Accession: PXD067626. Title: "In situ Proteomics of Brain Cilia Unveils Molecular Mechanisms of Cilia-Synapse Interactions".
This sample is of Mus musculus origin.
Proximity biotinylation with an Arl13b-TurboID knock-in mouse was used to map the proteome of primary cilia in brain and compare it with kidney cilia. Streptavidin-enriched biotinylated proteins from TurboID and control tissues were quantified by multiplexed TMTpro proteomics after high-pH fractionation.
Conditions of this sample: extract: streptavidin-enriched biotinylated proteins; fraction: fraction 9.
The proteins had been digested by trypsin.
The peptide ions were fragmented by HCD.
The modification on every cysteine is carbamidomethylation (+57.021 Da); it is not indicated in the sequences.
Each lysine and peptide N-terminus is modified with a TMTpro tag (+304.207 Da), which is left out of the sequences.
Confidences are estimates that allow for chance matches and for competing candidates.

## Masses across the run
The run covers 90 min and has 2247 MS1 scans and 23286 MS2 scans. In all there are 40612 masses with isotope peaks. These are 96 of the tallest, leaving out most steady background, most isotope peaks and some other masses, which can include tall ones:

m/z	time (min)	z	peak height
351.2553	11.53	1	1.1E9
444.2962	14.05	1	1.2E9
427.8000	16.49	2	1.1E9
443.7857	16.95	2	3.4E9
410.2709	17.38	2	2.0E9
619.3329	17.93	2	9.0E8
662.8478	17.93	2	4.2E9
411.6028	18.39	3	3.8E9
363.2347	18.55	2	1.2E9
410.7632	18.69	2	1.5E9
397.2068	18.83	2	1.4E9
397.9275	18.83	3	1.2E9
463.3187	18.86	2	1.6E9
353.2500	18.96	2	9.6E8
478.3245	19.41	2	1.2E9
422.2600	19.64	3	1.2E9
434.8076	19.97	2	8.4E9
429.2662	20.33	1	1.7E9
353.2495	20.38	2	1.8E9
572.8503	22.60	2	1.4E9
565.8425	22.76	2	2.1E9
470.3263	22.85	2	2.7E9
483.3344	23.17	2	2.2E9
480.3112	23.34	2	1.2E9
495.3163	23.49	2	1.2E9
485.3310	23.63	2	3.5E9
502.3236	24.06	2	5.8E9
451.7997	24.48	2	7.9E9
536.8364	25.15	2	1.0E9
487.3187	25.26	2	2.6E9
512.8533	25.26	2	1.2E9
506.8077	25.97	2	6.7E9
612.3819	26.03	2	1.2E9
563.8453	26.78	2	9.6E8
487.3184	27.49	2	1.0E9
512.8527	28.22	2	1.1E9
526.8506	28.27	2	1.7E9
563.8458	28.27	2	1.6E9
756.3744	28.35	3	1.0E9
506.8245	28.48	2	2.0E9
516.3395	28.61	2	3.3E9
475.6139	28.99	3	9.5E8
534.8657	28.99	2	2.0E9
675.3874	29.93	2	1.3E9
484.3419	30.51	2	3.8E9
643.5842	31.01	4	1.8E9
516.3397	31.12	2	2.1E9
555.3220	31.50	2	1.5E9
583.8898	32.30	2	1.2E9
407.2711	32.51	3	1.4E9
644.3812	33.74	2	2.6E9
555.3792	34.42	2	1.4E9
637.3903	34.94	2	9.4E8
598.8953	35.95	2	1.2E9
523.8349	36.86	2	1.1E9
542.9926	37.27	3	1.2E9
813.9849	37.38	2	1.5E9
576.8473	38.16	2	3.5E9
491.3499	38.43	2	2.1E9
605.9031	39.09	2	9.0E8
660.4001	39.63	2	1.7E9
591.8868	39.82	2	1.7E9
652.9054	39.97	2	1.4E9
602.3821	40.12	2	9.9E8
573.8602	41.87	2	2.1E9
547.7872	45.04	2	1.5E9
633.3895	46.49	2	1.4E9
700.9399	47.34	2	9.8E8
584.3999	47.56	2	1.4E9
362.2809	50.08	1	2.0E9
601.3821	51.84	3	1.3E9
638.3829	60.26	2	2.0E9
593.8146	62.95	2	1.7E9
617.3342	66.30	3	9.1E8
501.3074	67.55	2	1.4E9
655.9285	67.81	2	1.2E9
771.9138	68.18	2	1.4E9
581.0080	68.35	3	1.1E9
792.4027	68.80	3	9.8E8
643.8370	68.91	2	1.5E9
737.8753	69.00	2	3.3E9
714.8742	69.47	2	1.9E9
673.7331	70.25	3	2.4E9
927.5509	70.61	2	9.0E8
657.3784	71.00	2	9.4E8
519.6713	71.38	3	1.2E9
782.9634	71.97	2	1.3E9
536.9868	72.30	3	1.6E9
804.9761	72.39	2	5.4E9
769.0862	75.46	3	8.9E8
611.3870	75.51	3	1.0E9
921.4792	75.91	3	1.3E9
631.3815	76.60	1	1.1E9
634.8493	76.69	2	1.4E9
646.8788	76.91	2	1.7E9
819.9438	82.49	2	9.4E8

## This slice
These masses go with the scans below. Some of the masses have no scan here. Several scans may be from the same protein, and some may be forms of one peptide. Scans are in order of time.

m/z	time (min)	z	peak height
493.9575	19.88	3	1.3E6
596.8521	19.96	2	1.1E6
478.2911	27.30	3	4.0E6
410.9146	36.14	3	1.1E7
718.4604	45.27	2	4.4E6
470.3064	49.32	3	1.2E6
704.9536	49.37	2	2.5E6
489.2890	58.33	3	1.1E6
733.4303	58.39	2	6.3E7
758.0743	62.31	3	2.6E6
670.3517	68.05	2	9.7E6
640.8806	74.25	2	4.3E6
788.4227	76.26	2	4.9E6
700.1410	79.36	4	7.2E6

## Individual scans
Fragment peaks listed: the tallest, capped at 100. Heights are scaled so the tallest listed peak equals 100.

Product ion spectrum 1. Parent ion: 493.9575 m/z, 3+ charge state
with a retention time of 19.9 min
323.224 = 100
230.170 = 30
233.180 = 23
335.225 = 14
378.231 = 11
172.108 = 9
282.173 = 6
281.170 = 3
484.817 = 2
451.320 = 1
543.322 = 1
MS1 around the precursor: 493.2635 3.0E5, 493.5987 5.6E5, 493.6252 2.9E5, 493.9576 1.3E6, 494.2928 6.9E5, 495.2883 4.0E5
Likeliest peptide: THVCNLK, high
Protein: Muskelin (Mkln1, O89050)
Fragment assignments: 451.32 y1 | 543.32 b2

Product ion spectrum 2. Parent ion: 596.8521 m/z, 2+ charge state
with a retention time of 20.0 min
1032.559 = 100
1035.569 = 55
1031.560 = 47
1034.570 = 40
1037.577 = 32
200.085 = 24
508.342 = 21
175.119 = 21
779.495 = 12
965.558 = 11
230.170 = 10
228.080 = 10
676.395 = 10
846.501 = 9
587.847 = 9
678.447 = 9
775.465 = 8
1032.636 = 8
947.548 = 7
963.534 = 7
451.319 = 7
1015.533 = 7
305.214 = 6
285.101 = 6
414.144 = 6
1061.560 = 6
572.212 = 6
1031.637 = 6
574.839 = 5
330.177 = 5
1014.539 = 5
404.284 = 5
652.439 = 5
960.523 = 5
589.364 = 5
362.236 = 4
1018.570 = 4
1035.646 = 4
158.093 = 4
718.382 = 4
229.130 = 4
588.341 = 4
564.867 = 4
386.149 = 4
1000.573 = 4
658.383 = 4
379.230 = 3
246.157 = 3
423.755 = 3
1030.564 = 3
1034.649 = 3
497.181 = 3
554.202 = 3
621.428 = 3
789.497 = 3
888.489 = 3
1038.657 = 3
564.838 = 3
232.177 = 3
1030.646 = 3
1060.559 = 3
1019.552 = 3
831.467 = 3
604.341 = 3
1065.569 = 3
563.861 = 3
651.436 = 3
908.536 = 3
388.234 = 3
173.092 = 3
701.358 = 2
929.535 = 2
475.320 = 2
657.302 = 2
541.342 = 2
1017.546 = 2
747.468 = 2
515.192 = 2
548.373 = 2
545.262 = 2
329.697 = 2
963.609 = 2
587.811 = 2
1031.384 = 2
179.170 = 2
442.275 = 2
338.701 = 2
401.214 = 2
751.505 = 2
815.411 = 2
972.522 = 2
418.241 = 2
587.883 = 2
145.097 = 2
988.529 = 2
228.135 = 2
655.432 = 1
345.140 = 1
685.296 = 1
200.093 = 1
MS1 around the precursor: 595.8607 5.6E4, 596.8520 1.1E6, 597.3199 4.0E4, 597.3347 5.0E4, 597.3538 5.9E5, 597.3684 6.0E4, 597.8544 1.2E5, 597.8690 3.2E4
Likeliest peptide: GLNSVATAR, very high
Protein: Epoxide hydrolase 1 (Ephx1, Q9D379)
Fragment assignments: 158.09 y1-NH3 | 175.12 y1 | 229.13 y2-NH3 | 246.16 y2 | 305.21 tag ion | 330.18 y3-NH3 | 362.24 b1 | 401.21 y4-NH3 | 418.24 y4 | 475.32 b2 | 587.85 parent-H2O^2+ | 588.34 parent-NH3^2+ | 589.36 b3 | 604.34 y6 | 658.38 b4-H2O | 676.40 b4 | 701.36 y7-NH3 | 718.38 y7 | 747.47 a5 | 775.47 b5 | 831.47 y8 | 846.50 b6 | 929.54 b7-H2O | 947.55 b7 | 1000.57 b8-H2O

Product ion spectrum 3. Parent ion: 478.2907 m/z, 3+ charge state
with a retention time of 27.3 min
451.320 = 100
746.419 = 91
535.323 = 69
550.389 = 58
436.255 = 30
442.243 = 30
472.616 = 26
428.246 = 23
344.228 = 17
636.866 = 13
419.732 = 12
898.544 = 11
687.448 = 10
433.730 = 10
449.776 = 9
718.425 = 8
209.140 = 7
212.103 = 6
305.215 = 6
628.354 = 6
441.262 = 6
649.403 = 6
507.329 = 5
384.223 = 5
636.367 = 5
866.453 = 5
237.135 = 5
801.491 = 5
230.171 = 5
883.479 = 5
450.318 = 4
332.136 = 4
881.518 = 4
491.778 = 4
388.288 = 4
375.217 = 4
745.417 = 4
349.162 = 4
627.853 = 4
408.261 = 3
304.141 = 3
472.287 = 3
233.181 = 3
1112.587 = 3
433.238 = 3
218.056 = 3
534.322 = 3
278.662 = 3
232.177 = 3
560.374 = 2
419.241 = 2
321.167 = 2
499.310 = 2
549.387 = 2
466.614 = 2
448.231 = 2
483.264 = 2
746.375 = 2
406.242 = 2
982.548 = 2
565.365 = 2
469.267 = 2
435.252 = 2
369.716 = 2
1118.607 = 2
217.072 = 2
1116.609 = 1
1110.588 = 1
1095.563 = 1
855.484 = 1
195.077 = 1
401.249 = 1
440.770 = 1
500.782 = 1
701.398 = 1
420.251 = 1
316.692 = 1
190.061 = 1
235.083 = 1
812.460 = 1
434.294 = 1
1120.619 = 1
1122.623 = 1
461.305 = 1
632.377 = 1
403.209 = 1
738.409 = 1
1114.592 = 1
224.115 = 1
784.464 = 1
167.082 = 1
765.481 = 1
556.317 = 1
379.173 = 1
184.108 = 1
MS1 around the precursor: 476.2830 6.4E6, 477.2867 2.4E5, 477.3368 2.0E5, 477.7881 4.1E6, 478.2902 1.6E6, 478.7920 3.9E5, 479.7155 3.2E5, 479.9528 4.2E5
Likeliest peptide: MVPNHVK, very high
Protein: Epoxide hydrolase 1 (Ephx1, Q9D379)
Fragment assignments: 184.11 PN-CO internal | 209.14 HV-CO internal | 212.10 PN internal | 237.14 HV internal | 305.22 tag ion | 344.23 y3^2+ | 349.16 PNH internal | 401.25 y4^2+ | 408.26 a1 | 433.24 b5-H2O^2+ | 433.73 b5-NH3^2+ | 434.29 y1-NH3 | 436.26 b1 | 441.26 y5-NH3^2+ | 442.24 b5^2+ | 448.23 VPNH internal | 449.78 y5^2+ | 451.32 y1 | 472.29 parent-H2O^3+ | 472.62 parent-NH3^3+ | 483.26 b6-NH3^2+ | 491.78 b6^2+ | 499.31 y6^2+ | 507.33 a2 | 535.32 b2 | 550.39 y2 | 632.38 b3 | 687.45 y3 | 718.43 a4 | 746.42 b4 | 784.46 y4-NH3 | 801.49 y4 | 855.48 a5 | 866.45 b5-NH3 | 881.52 y5-NH3 | 883.48 b5 | 898.54 y5 | 982.55 b6

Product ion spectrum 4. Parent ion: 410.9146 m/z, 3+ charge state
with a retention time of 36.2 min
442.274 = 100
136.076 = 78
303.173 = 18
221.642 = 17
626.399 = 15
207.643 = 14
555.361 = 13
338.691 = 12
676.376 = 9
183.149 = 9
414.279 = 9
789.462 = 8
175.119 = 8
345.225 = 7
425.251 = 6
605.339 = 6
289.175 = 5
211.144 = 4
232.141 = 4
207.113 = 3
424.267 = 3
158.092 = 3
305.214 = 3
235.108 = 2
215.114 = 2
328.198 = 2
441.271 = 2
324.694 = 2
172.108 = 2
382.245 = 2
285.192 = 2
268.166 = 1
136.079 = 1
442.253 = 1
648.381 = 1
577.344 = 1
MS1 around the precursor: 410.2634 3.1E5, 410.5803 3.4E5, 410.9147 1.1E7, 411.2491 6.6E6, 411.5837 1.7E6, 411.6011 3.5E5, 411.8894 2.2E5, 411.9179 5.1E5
Likeliest peptide: HYALPLGR, very high
Protein: Small ribosomal subunit protein eS8 (Rps8, P62242)
Fragment assignments: 136.08 Imm-Y | 158.09 y1-NH3 | 175.12 y1 | 183.15 LP-CO internal | 207.11 YA-CO internal | 211.14 LP internal | 215.11 y2-NH3 | 221.64 b1^2+ | 232.14 y2 | 235.11 YA internal | 268.17 PLG internal | 303.17 b2^2+ | 305.21 tag ion | 328.20 y3-NH3 | 338.69 b3^2+ | 345.23 y3 | 414.28 a1 | 424.27 y4-H2O | 425.25 y4-NH3 | 442.27 b1 | 555.36 y5 | 577.34 a2 | 605.34 b2 | 626.40 y6 | 648.38 a3 | 676.38 b3 | 789.46 b4

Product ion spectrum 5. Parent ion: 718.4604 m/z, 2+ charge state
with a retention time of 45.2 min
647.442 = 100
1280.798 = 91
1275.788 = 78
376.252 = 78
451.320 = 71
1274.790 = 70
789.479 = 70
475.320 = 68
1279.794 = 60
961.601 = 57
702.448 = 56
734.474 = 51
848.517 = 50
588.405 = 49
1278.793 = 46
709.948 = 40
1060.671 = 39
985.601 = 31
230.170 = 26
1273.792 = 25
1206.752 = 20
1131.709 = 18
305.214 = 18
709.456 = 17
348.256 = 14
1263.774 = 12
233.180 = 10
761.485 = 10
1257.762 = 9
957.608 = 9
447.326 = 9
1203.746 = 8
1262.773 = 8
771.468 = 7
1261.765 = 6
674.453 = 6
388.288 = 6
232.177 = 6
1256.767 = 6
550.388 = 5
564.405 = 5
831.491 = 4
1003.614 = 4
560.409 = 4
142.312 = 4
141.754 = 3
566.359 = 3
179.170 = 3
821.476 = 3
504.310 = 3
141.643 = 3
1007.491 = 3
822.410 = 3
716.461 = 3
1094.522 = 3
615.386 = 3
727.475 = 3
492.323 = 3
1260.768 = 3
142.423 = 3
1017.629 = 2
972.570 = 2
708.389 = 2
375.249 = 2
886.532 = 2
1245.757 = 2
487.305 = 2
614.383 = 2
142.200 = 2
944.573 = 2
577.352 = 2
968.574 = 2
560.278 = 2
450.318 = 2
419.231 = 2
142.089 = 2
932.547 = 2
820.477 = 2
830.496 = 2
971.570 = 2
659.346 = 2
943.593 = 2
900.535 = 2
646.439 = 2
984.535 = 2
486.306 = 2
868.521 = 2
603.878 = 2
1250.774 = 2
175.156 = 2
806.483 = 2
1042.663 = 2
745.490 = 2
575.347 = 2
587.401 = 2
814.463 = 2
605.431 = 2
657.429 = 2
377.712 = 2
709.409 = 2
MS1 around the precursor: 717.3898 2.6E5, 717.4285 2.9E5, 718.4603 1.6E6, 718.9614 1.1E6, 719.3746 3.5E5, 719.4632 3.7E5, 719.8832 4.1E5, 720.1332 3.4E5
Likeliest peptide: AVLNSPVK, very high
Protein: SEC24 homolog C, COPII coat complex component (Sec24c, G3X972)
Fragment assignments: 305.21 tag ion | 348.26 a1 | 376.25 b1 | 447.33 a2 | 451.32 y1 | 475.32 b2 | 550.39 y2 | 560.41 a3 | 588.41 b3 | 647.44 y3 | 674.45 a4 | 702.45 b4 | 709.46 parent-H2O^2+ | 709.95 parent-NH3^2+ | 716.46 y4-H2O | 734.47 y4 | 761.49 a5 | 771.47 b5-H2O | 789.48 b5 | 831.49 y5-NH3 | 848.52 y5 | 868.52 b6-H2O | 886.53 b6 | 943.59 y6-H2O | 944.57 y6-NH3 | 957.61 a7 | 961.60 y6 | 968.57 b7-NH3 | 985.60 b7 | 1042.66 y7-H2O | 1060.67 y7

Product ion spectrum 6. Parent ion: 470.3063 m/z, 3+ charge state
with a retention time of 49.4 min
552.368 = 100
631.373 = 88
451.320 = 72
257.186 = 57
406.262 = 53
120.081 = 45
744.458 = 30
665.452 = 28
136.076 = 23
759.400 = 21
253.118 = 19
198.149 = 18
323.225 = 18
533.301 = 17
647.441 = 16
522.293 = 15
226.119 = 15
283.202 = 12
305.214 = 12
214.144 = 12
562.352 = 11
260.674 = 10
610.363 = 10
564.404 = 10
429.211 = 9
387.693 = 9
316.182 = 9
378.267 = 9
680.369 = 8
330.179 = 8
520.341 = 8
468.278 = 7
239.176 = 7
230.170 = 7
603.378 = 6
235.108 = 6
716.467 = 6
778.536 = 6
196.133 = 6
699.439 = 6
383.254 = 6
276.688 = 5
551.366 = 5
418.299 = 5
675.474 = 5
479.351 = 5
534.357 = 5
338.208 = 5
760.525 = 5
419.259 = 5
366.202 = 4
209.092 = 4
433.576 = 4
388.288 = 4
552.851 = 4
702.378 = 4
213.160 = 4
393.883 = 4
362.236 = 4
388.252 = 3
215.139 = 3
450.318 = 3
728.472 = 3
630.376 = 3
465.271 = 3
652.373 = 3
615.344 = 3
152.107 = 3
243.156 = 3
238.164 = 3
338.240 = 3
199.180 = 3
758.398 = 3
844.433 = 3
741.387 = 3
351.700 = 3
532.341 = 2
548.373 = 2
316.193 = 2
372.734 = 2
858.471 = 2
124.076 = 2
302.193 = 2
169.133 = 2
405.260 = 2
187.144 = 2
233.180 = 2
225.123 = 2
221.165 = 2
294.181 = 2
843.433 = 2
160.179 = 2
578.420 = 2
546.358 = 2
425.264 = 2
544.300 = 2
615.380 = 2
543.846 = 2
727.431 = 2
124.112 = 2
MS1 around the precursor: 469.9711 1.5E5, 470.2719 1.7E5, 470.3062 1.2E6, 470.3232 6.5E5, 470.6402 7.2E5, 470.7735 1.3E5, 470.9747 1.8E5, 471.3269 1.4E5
Likeliest peptide: TPQILTK, high
Protein: Damage-control phosphatase ARMT1 (Armt1, A6H630)
Fragment assignments: 187.14 LT-CO internal | 215.14 LT internal | 226.12 PQ internal | 276.69 y2^2+ | 305.21 tag ion | 378.27 a1 | 406.26 b1 | 451.32 y1 | 534.36 y2-H2O | 552.37 y2 | 603.38 a3 | 631.37 b3 | 647.44 y3-H2O | 665.45 y3 | 716.47 a4 | 727.43 b4-NH3 | 744.46 b4 | 760.53 y4-H2O | 778.54 y4

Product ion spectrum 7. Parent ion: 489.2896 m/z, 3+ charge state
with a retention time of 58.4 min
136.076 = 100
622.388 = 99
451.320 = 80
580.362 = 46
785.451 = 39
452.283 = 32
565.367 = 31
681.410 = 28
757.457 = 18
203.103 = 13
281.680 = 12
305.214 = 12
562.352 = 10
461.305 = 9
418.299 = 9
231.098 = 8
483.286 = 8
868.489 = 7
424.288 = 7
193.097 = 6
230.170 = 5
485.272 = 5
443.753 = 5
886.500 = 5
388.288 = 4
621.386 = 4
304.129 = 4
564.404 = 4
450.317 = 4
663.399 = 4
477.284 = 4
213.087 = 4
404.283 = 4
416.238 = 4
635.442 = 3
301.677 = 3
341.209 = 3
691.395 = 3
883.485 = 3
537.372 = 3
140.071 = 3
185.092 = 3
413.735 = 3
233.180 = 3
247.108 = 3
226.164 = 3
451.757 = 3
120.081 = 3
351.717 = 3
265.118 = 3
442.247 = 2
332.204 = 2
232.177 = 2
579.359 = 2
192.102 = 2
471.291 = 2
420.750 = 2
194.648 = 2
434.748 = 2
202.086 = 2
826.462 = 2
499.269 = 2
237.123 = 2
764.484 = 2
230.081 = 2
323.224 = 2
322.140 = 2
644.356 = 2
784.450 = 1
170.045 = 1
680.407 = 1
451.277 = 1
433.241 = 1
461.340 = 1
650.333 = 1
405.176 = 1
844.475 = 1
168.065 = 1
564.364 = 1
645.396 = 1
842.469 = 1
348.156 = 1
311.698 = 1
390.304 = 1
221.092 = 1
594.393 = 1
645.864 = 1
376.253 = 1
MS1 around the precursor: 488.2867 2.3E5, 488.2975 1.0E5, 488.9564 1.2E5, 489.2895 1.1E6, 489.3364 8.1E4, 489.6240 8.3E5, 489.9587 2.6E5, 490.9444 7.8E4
Likeliest peptide: FLGYTEK, very high
Protein: Epoxide hydrolase 1 (Ephx1, Q9D379)
Fragment assignments: 120.08 Imm-F | 136.08 Imm-Y | 193.10 GY-CO internal | 203.10 TE-CO internal | 213.09 TE-H2O internal | 221.09 GY internal | 226.16 y1^2+ | 231.10 TE internal | 237.12 YT-CO internal | 247.11 YT-H2O internal | 265.12 YT internal | 281.68 y2-H2O^2+ | 304.13 GYT-H2O internal | 305.21 tag ion | 322.14 GYT internal | 332.20 y3-H2O^2+ | 341.21 y3^2+ | 413.74 y4-H2O^2+ | 424.29 a1 | 442.25 y5-H2O^2+ | 451.32 y1 | 452.28 b1 | 483.29 parent-H2O^3+ | 537.37 a2 | 562.35 y2-H2O | 565.37 b2 | 580.36 y2 | 594.39 a3 | 622.39 b3 | 663.40 y3-H2O | 681.41 y3 | 757.46 a4 | 785.45 b4 | 826.46 y4-H2O | 844.48 y4 | 868.49 b5-H2O | 883.49 y5-H2O | 886.50 b5

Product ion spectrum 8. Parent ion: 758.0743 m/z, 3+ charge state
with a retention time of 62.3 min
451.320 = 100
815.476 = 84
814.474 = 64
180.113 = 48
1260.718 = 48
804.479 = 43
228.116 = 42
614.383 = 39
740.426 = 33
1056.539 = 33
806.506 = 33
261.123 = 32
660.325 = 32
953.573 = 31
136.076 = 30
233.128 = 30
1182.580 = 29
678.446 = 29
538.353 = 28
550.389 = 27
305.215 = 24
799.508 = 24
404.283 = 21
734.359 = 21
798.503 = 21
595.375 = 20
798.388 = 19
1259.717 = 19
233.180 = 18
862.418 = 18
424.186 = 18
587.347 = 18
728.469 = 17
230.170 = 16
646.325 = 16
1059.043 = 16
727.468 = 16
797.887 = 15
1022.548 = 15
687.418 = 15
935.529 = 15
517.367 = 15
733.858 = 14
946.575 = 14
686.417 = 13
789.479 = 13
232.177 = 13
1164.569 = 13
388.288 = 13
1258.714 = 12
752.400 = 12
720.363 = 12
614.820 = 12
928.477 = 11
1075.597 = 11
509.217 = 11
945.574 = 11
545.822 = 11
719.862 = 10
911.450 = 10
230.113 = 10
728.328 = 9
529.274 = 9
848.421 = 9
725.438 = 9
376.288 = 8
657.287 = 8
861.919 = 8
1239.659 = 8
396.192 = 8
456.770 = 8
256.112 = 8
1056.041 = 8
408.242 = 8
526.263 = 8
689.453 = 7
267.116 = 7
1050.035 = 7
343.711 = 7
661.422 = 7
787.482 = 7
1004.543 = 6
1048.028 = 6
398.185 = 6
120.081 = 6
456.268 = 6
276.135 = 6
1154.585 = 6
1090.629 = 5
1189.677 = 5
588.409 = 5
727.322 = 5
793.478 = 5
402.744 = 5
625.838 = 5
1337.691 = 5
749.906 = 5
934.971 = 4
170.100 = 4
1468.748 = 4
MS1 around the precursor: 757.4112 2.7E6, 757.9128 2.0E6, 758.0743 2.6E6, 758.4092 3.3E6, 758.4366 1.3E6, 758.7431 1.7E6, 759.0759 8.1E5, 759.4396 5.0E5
Likeliest peptide: VLATDMSCHFQQVK, very high
Protein: Dual specificity calcium/calmodulin-dependent 3',5'-cyclic nucleotide phosphodiesterase 1B (Pde1b, Q01065)
Fragment assignments: 120.08 Imm-F | 305.22 tag ion | 376.29 a1 | 404.28 b1 | 451.32 y1 | 517.37 b2 | 545.82 y6^2+ | 550.39 y2 | 588.41 b3 | 625.84 y7^2+ | 660.33 b9^2+ | 661.42 y3-NH3 | 678.45 y3 | 689.45 b4 | 733.86 b10^2+ | 734.36 b10^2+ 13C | 752.40 parent-NH3^3+ | 789.48 y4-NH3 | 797.89 b11^2+ | 798.39 b11^2+ 13C | 804.48 b5 | 806.51 y4 | 861.92 b12^2+ | 911.45 b13^2+ | 934.97 y13^2+ | 935.53 b6 | 953.57 y5 | 1004.54 b7-H2O | 1022.55 b7 | 1090.63 y6 | 1154.59 a8 | 1164.57 b8-H2O | 1182.58 b8 | 1337.69 y8 | 1468.75 y9

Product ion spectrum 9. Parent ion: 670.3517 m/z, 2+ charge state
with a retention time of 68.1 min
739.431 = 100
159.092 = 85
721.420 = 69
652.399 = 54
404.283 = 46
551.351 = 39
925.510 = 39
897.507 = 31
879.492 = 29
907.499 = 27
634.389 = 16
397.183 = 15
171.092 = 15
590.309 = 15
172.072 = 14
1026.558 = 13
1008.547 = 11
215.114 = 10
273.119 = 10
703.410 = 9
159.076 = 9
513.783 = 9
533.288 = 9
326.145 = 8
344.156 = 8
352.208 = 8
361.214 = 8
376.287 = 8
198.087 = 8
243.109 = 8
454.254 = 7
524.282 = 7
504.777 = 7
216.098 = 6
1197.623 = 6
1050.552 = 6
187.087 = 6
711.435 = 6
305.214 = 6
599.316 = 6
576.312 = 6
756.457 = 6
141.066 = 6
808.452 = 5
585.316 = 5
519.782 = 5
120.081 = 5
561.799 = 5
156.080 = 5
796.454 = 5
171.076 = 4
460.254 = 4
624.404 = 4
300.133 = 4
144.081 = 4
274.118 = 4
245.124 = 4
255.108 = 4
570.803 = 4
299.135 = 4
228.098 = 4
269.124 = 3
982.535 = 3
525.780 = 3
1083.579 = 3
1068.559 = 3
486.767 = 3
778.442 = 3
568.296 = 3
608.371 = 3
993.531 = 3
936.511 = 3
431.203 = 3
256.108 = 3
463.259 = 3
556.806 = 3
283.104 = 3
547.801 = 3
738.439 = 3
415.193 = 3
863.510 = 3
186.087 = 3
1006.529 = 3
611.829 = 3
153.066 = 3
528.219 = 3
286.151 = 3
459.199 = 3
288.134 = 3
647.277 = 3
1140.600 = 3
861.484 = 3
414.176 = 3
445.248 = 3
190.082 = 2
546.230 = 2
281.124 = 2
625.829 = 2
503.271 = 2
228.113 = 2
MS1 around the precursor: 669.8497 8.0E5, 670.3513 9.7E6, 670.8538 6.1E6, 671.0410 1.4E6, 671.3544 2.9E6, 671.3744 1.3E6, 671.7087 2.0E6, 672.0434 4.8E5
Likeliest peptide: no confident match

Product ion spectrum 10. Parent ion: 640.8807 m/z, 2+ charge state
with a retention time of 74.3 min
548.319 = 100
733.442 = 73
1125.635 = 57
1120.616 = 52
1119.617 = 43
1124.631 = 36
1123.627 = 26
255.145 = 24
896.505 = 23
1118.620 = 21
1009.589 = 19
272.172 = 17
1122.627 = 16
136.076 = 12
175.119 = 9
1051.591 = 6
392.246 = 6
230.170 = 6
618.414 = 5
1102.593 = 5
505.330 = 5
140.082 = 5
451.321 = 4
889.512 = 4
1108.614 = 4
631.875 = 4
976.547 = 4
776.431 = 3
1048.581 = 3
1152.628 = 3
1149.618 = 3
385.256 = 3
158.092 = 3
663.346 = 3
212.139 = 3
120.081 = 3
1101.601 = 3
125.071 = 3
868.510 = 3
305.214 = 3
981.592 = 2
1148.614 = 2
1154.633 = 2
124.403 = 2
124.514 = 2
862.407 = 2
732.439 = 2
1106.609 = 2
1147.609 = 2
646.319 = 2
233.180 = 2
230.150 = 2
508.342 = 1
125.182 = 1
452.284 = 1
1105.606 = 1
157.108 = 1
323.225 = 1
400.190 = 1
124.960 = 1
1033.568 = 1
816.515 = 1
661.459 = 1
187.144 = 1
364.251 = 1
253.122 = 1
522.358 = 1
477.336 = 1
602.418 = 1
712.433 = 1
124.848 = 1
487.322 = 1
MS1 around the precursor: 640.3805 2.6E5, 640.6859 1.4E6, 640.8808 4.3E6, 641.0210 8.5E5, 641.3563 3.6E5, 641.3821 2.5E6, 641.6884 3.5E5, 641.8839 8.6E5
Likeliest peptide: SLLDYLPR, very high
Protein: SEC24 homolog C, COPII coat complex component (Sec24c, G3X972)
Fragment assignments: 136.08 Imm-Y | 157.11 y1-H2O | 158.09 y1-NH3 | 175.12 y1 | 255.15 y2-NH3 | 272.17 y2 | 305.21 tag ion | 364.25 a1 | 385.26 y3 | 392.25 b1 | 477.34 a2 | 487.32 b2-H2O | 505.33 b2 | 548.32 y4 | 618.41 b3 | 631.88 parent-H2O^2+ | 646.32 y5-NH3 | 663.35 y5 | 733.44 b4 | 776.43 y6 | 868.51 a5 | 889.51 y7 | 896.51 b5 | 981.59 a6 | 1009.59 b6

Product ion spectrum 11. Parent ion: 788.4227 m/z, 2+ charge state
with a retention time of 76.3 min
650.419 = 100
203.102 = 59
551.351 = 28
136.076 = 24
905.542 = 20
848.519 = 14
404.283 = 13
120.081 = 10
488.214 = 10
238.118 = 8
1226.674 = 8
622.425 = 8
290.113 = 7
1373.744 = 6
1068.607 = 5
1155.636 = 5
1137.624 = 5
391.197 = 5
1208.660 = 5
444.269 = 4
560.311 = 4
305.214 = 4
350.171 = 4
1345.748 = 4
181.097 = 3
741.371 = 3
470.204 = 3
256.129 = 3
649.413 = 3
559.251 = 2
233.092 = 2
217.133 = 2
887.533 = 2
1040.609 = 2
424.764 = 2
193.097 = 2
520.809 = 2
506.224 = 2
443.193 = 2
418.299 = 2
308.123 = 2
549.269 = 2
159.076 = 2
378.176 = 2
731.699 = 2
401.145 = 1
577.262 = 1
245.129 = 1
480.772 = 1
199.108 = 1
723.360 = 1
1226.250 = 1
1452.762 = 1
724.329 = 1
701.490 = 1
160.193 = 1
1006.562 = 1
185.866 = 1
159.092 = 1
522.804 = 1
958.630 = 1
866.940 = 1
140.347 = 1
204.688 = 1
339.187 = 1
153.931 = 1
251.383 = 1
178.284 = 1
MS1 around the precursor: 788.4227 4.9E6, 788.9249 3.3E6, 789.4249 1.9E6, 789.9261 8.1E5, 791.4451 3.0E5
Likeliest peptide: VFVPTGYSAFPS, very high
Protein: Epoxide hydrolase 1 (Ephx1, Q9D379)
Fragment assignments: 120.08 Imm-F | 136.08 Imm-Y | 159.08 TG internal | 181.10 PT-H2O internal | 199.11 PT internal | 203.10 y2 | 217.13 FP-CO internal | 238.12 PTG-H2O internal | 245.13 FP internal | 256.13 PTG internal | 290.11 GYS-H2O internal | 305.21 tag ion | 308.12 GYS internal | 350.17 y3 | 404.28 b1 | 506.22 PTGYS internal | 551.35 b2 | 577.26 PTGYSA internal | 622.43 a3 | 650.42 b3 | 848.52 b5 | 887.53 b6-H2O | 905.54 b6 | 1040.61 a7 | 1068.61 b7 | 1137.62 b8-H2O | 1155.64 b8 | 1208.66 b9-H2O | 1226.67 b9 | 1345.75 a10 | 1373.74 b10

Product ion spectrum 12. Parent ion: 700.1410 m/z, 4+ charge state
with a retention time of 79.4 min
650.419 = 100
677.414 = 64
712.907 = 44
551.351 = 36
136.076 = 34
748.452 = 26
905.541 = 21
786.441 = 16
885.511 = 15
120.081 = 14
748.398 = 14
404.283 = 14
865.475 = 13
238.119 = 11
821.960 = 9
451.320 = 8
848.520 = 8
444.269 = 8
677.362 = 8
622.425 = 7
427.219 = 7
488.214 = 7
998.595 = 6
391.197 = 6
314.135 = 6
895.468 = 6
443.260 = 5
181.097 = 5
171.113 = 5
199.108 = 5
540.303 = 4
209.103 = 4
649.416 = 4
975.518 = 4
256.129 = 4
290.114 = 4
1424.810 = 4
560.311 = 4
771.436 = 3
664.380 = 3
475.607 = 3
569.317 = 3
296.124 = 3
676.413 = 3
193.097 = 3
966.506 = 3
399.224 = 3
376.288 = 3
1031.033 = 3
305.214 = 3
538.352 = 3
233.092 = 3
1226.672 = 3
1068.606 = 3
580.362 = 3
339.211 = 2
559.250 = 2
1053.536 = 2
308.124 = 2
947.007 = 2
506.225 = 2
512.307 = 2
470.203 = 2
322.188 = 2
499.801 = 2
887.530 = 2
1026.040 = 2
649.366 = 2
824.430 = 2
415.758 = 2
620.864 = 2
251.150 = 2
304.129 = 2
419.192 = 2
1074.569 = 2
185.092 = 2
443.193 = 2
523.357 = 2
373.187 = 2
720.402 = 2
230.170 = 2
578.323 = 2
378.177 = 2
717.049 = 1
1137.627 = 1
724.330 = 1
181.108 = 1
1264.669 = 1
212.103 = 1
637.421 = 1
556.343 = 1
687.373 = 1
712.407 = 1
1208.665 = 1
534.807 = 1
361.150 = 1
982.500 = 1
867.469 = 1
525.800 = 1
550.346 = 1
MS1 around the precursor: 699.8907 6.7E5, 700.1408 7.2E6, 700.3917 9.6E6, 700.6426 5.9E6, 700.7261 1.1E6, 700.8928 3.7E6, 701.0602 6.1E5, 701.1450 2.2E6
Relative to scan 11, this peptide measures about 1221.70 Da heavier. Shared peaks include scan 11's b1, b2, b3, b5, b6, b7 and b9. Moved by the same mass: that scan's y2 to 1424.81 (y10 here).
Likeliest peptide: VFVPTGYSAFPSEILHAPEK, very high
Protein: Epoxide hydrolase 1 (Ephx1, Q9D379)
Fragment assignments: 120.08 Imm-F | 136.08 Imm-Y | 171.11 PT-CO internal | 181.10 PT-H2O internal | 181.11 HA-CO internal | 185.09 PS internal | 199.11 PT internal | 209.10 HA internal | 238.12 PTG-H2O internal | 251.15 LH internal | 256.13 PTG internal | 290.11 GYS-H2O internal | 296.12 PSE-H2O internal | 305.21 tag ion | 308.12 GYS internal | 314.14 PSE internal | 322.19 LHA internal | 339.21 y3^2+ | 376.29 a1 | 404.28 b1 | 419.19 PTGY internal | 427.22 PSEI internal | 443.26 y5^2+ | 451.32 y1 | 475.61 y10^3+ | 499.80 y6^2+ | 506.23 PTGYS internal | 523.36 a2 | 540.30 PSEIL internal | 551.35 b2 | 556.34 y7^2+ | 580.36 y2 | 620.86 y8^2+ | 622.43 a3 | 650.42 b3 | 664.38 y9^2+ | 677.36 PSEILH internal | 677.41 y3 | 712.91 y10^2+ | 748.45 y4 | 786.44 y11^2+ | 821.96 y12^2+ | 848.52 b5 | 865.48 y13^2+ | 885.51 y5 | 887.53 b6-H2O | 905.54 b6 | 947.01 y14^2+ | 966.51 y15-H2O^2+ | 975.52 y15^2+ | 998.60 y6 | 1026.04 y16^2+ | 1068.61 b7 | 1074.57 y17^2+ | 1137.63 b8-H2O | 1208.67 b9-H2O | 1226.67 b9 | 1424.81 y10

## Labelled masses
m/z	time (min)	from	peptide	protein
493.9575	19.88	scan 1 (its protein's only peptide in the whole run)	THVCNLK	Mkln1 (rests on one peptide)
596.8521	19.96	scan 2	GLNSVATAR	Ephx1
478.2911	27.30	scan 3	MVPNHVK	Ephx1
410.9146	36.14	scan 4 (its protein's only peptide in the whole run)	HYALPLGR	Rps8 (rests on one peptide)
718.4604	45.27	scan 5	AVLNSPVK	Sec24c
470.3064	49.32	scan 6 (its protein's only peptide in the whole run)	TPQILTK	Armt1 (rests on one peptide)
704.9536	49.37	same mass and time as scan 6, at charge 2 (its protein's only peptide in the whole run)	TPQILTK	Armt1 (rests on one peptide)
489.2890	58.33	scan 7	FLGYTEK	Ephx1
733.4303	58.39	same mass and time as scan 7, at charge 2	FLGYTEK	Ephx1
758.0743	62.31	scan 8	VLATDMSCHFQQVK	Pde1b
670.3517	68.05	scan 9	not assigned	-
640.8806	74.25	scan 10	SLLDYLPR	Sec24c
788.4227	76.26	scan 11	VFVPTGYSAFPS	Ephx1
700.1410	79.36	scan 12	VFVPTGYSAFPSEILHAPEK	Ephx1

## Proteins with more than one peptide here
- Scans 2, 3, 7, 11 and 12: 5 peptides of Epoxide hydrolase 1 (Ephx1, Q9D379). These scans cover residues 198-206, 238-244, 271-277 and 392-411 of its 455 residues.
- Scans 5 and 10: 2 peptides of SEC24 homolog C, COPII coat complex component (Sec24c, G3X972). These scans cover residues 531-538 and 860-867 of its 1096 residues.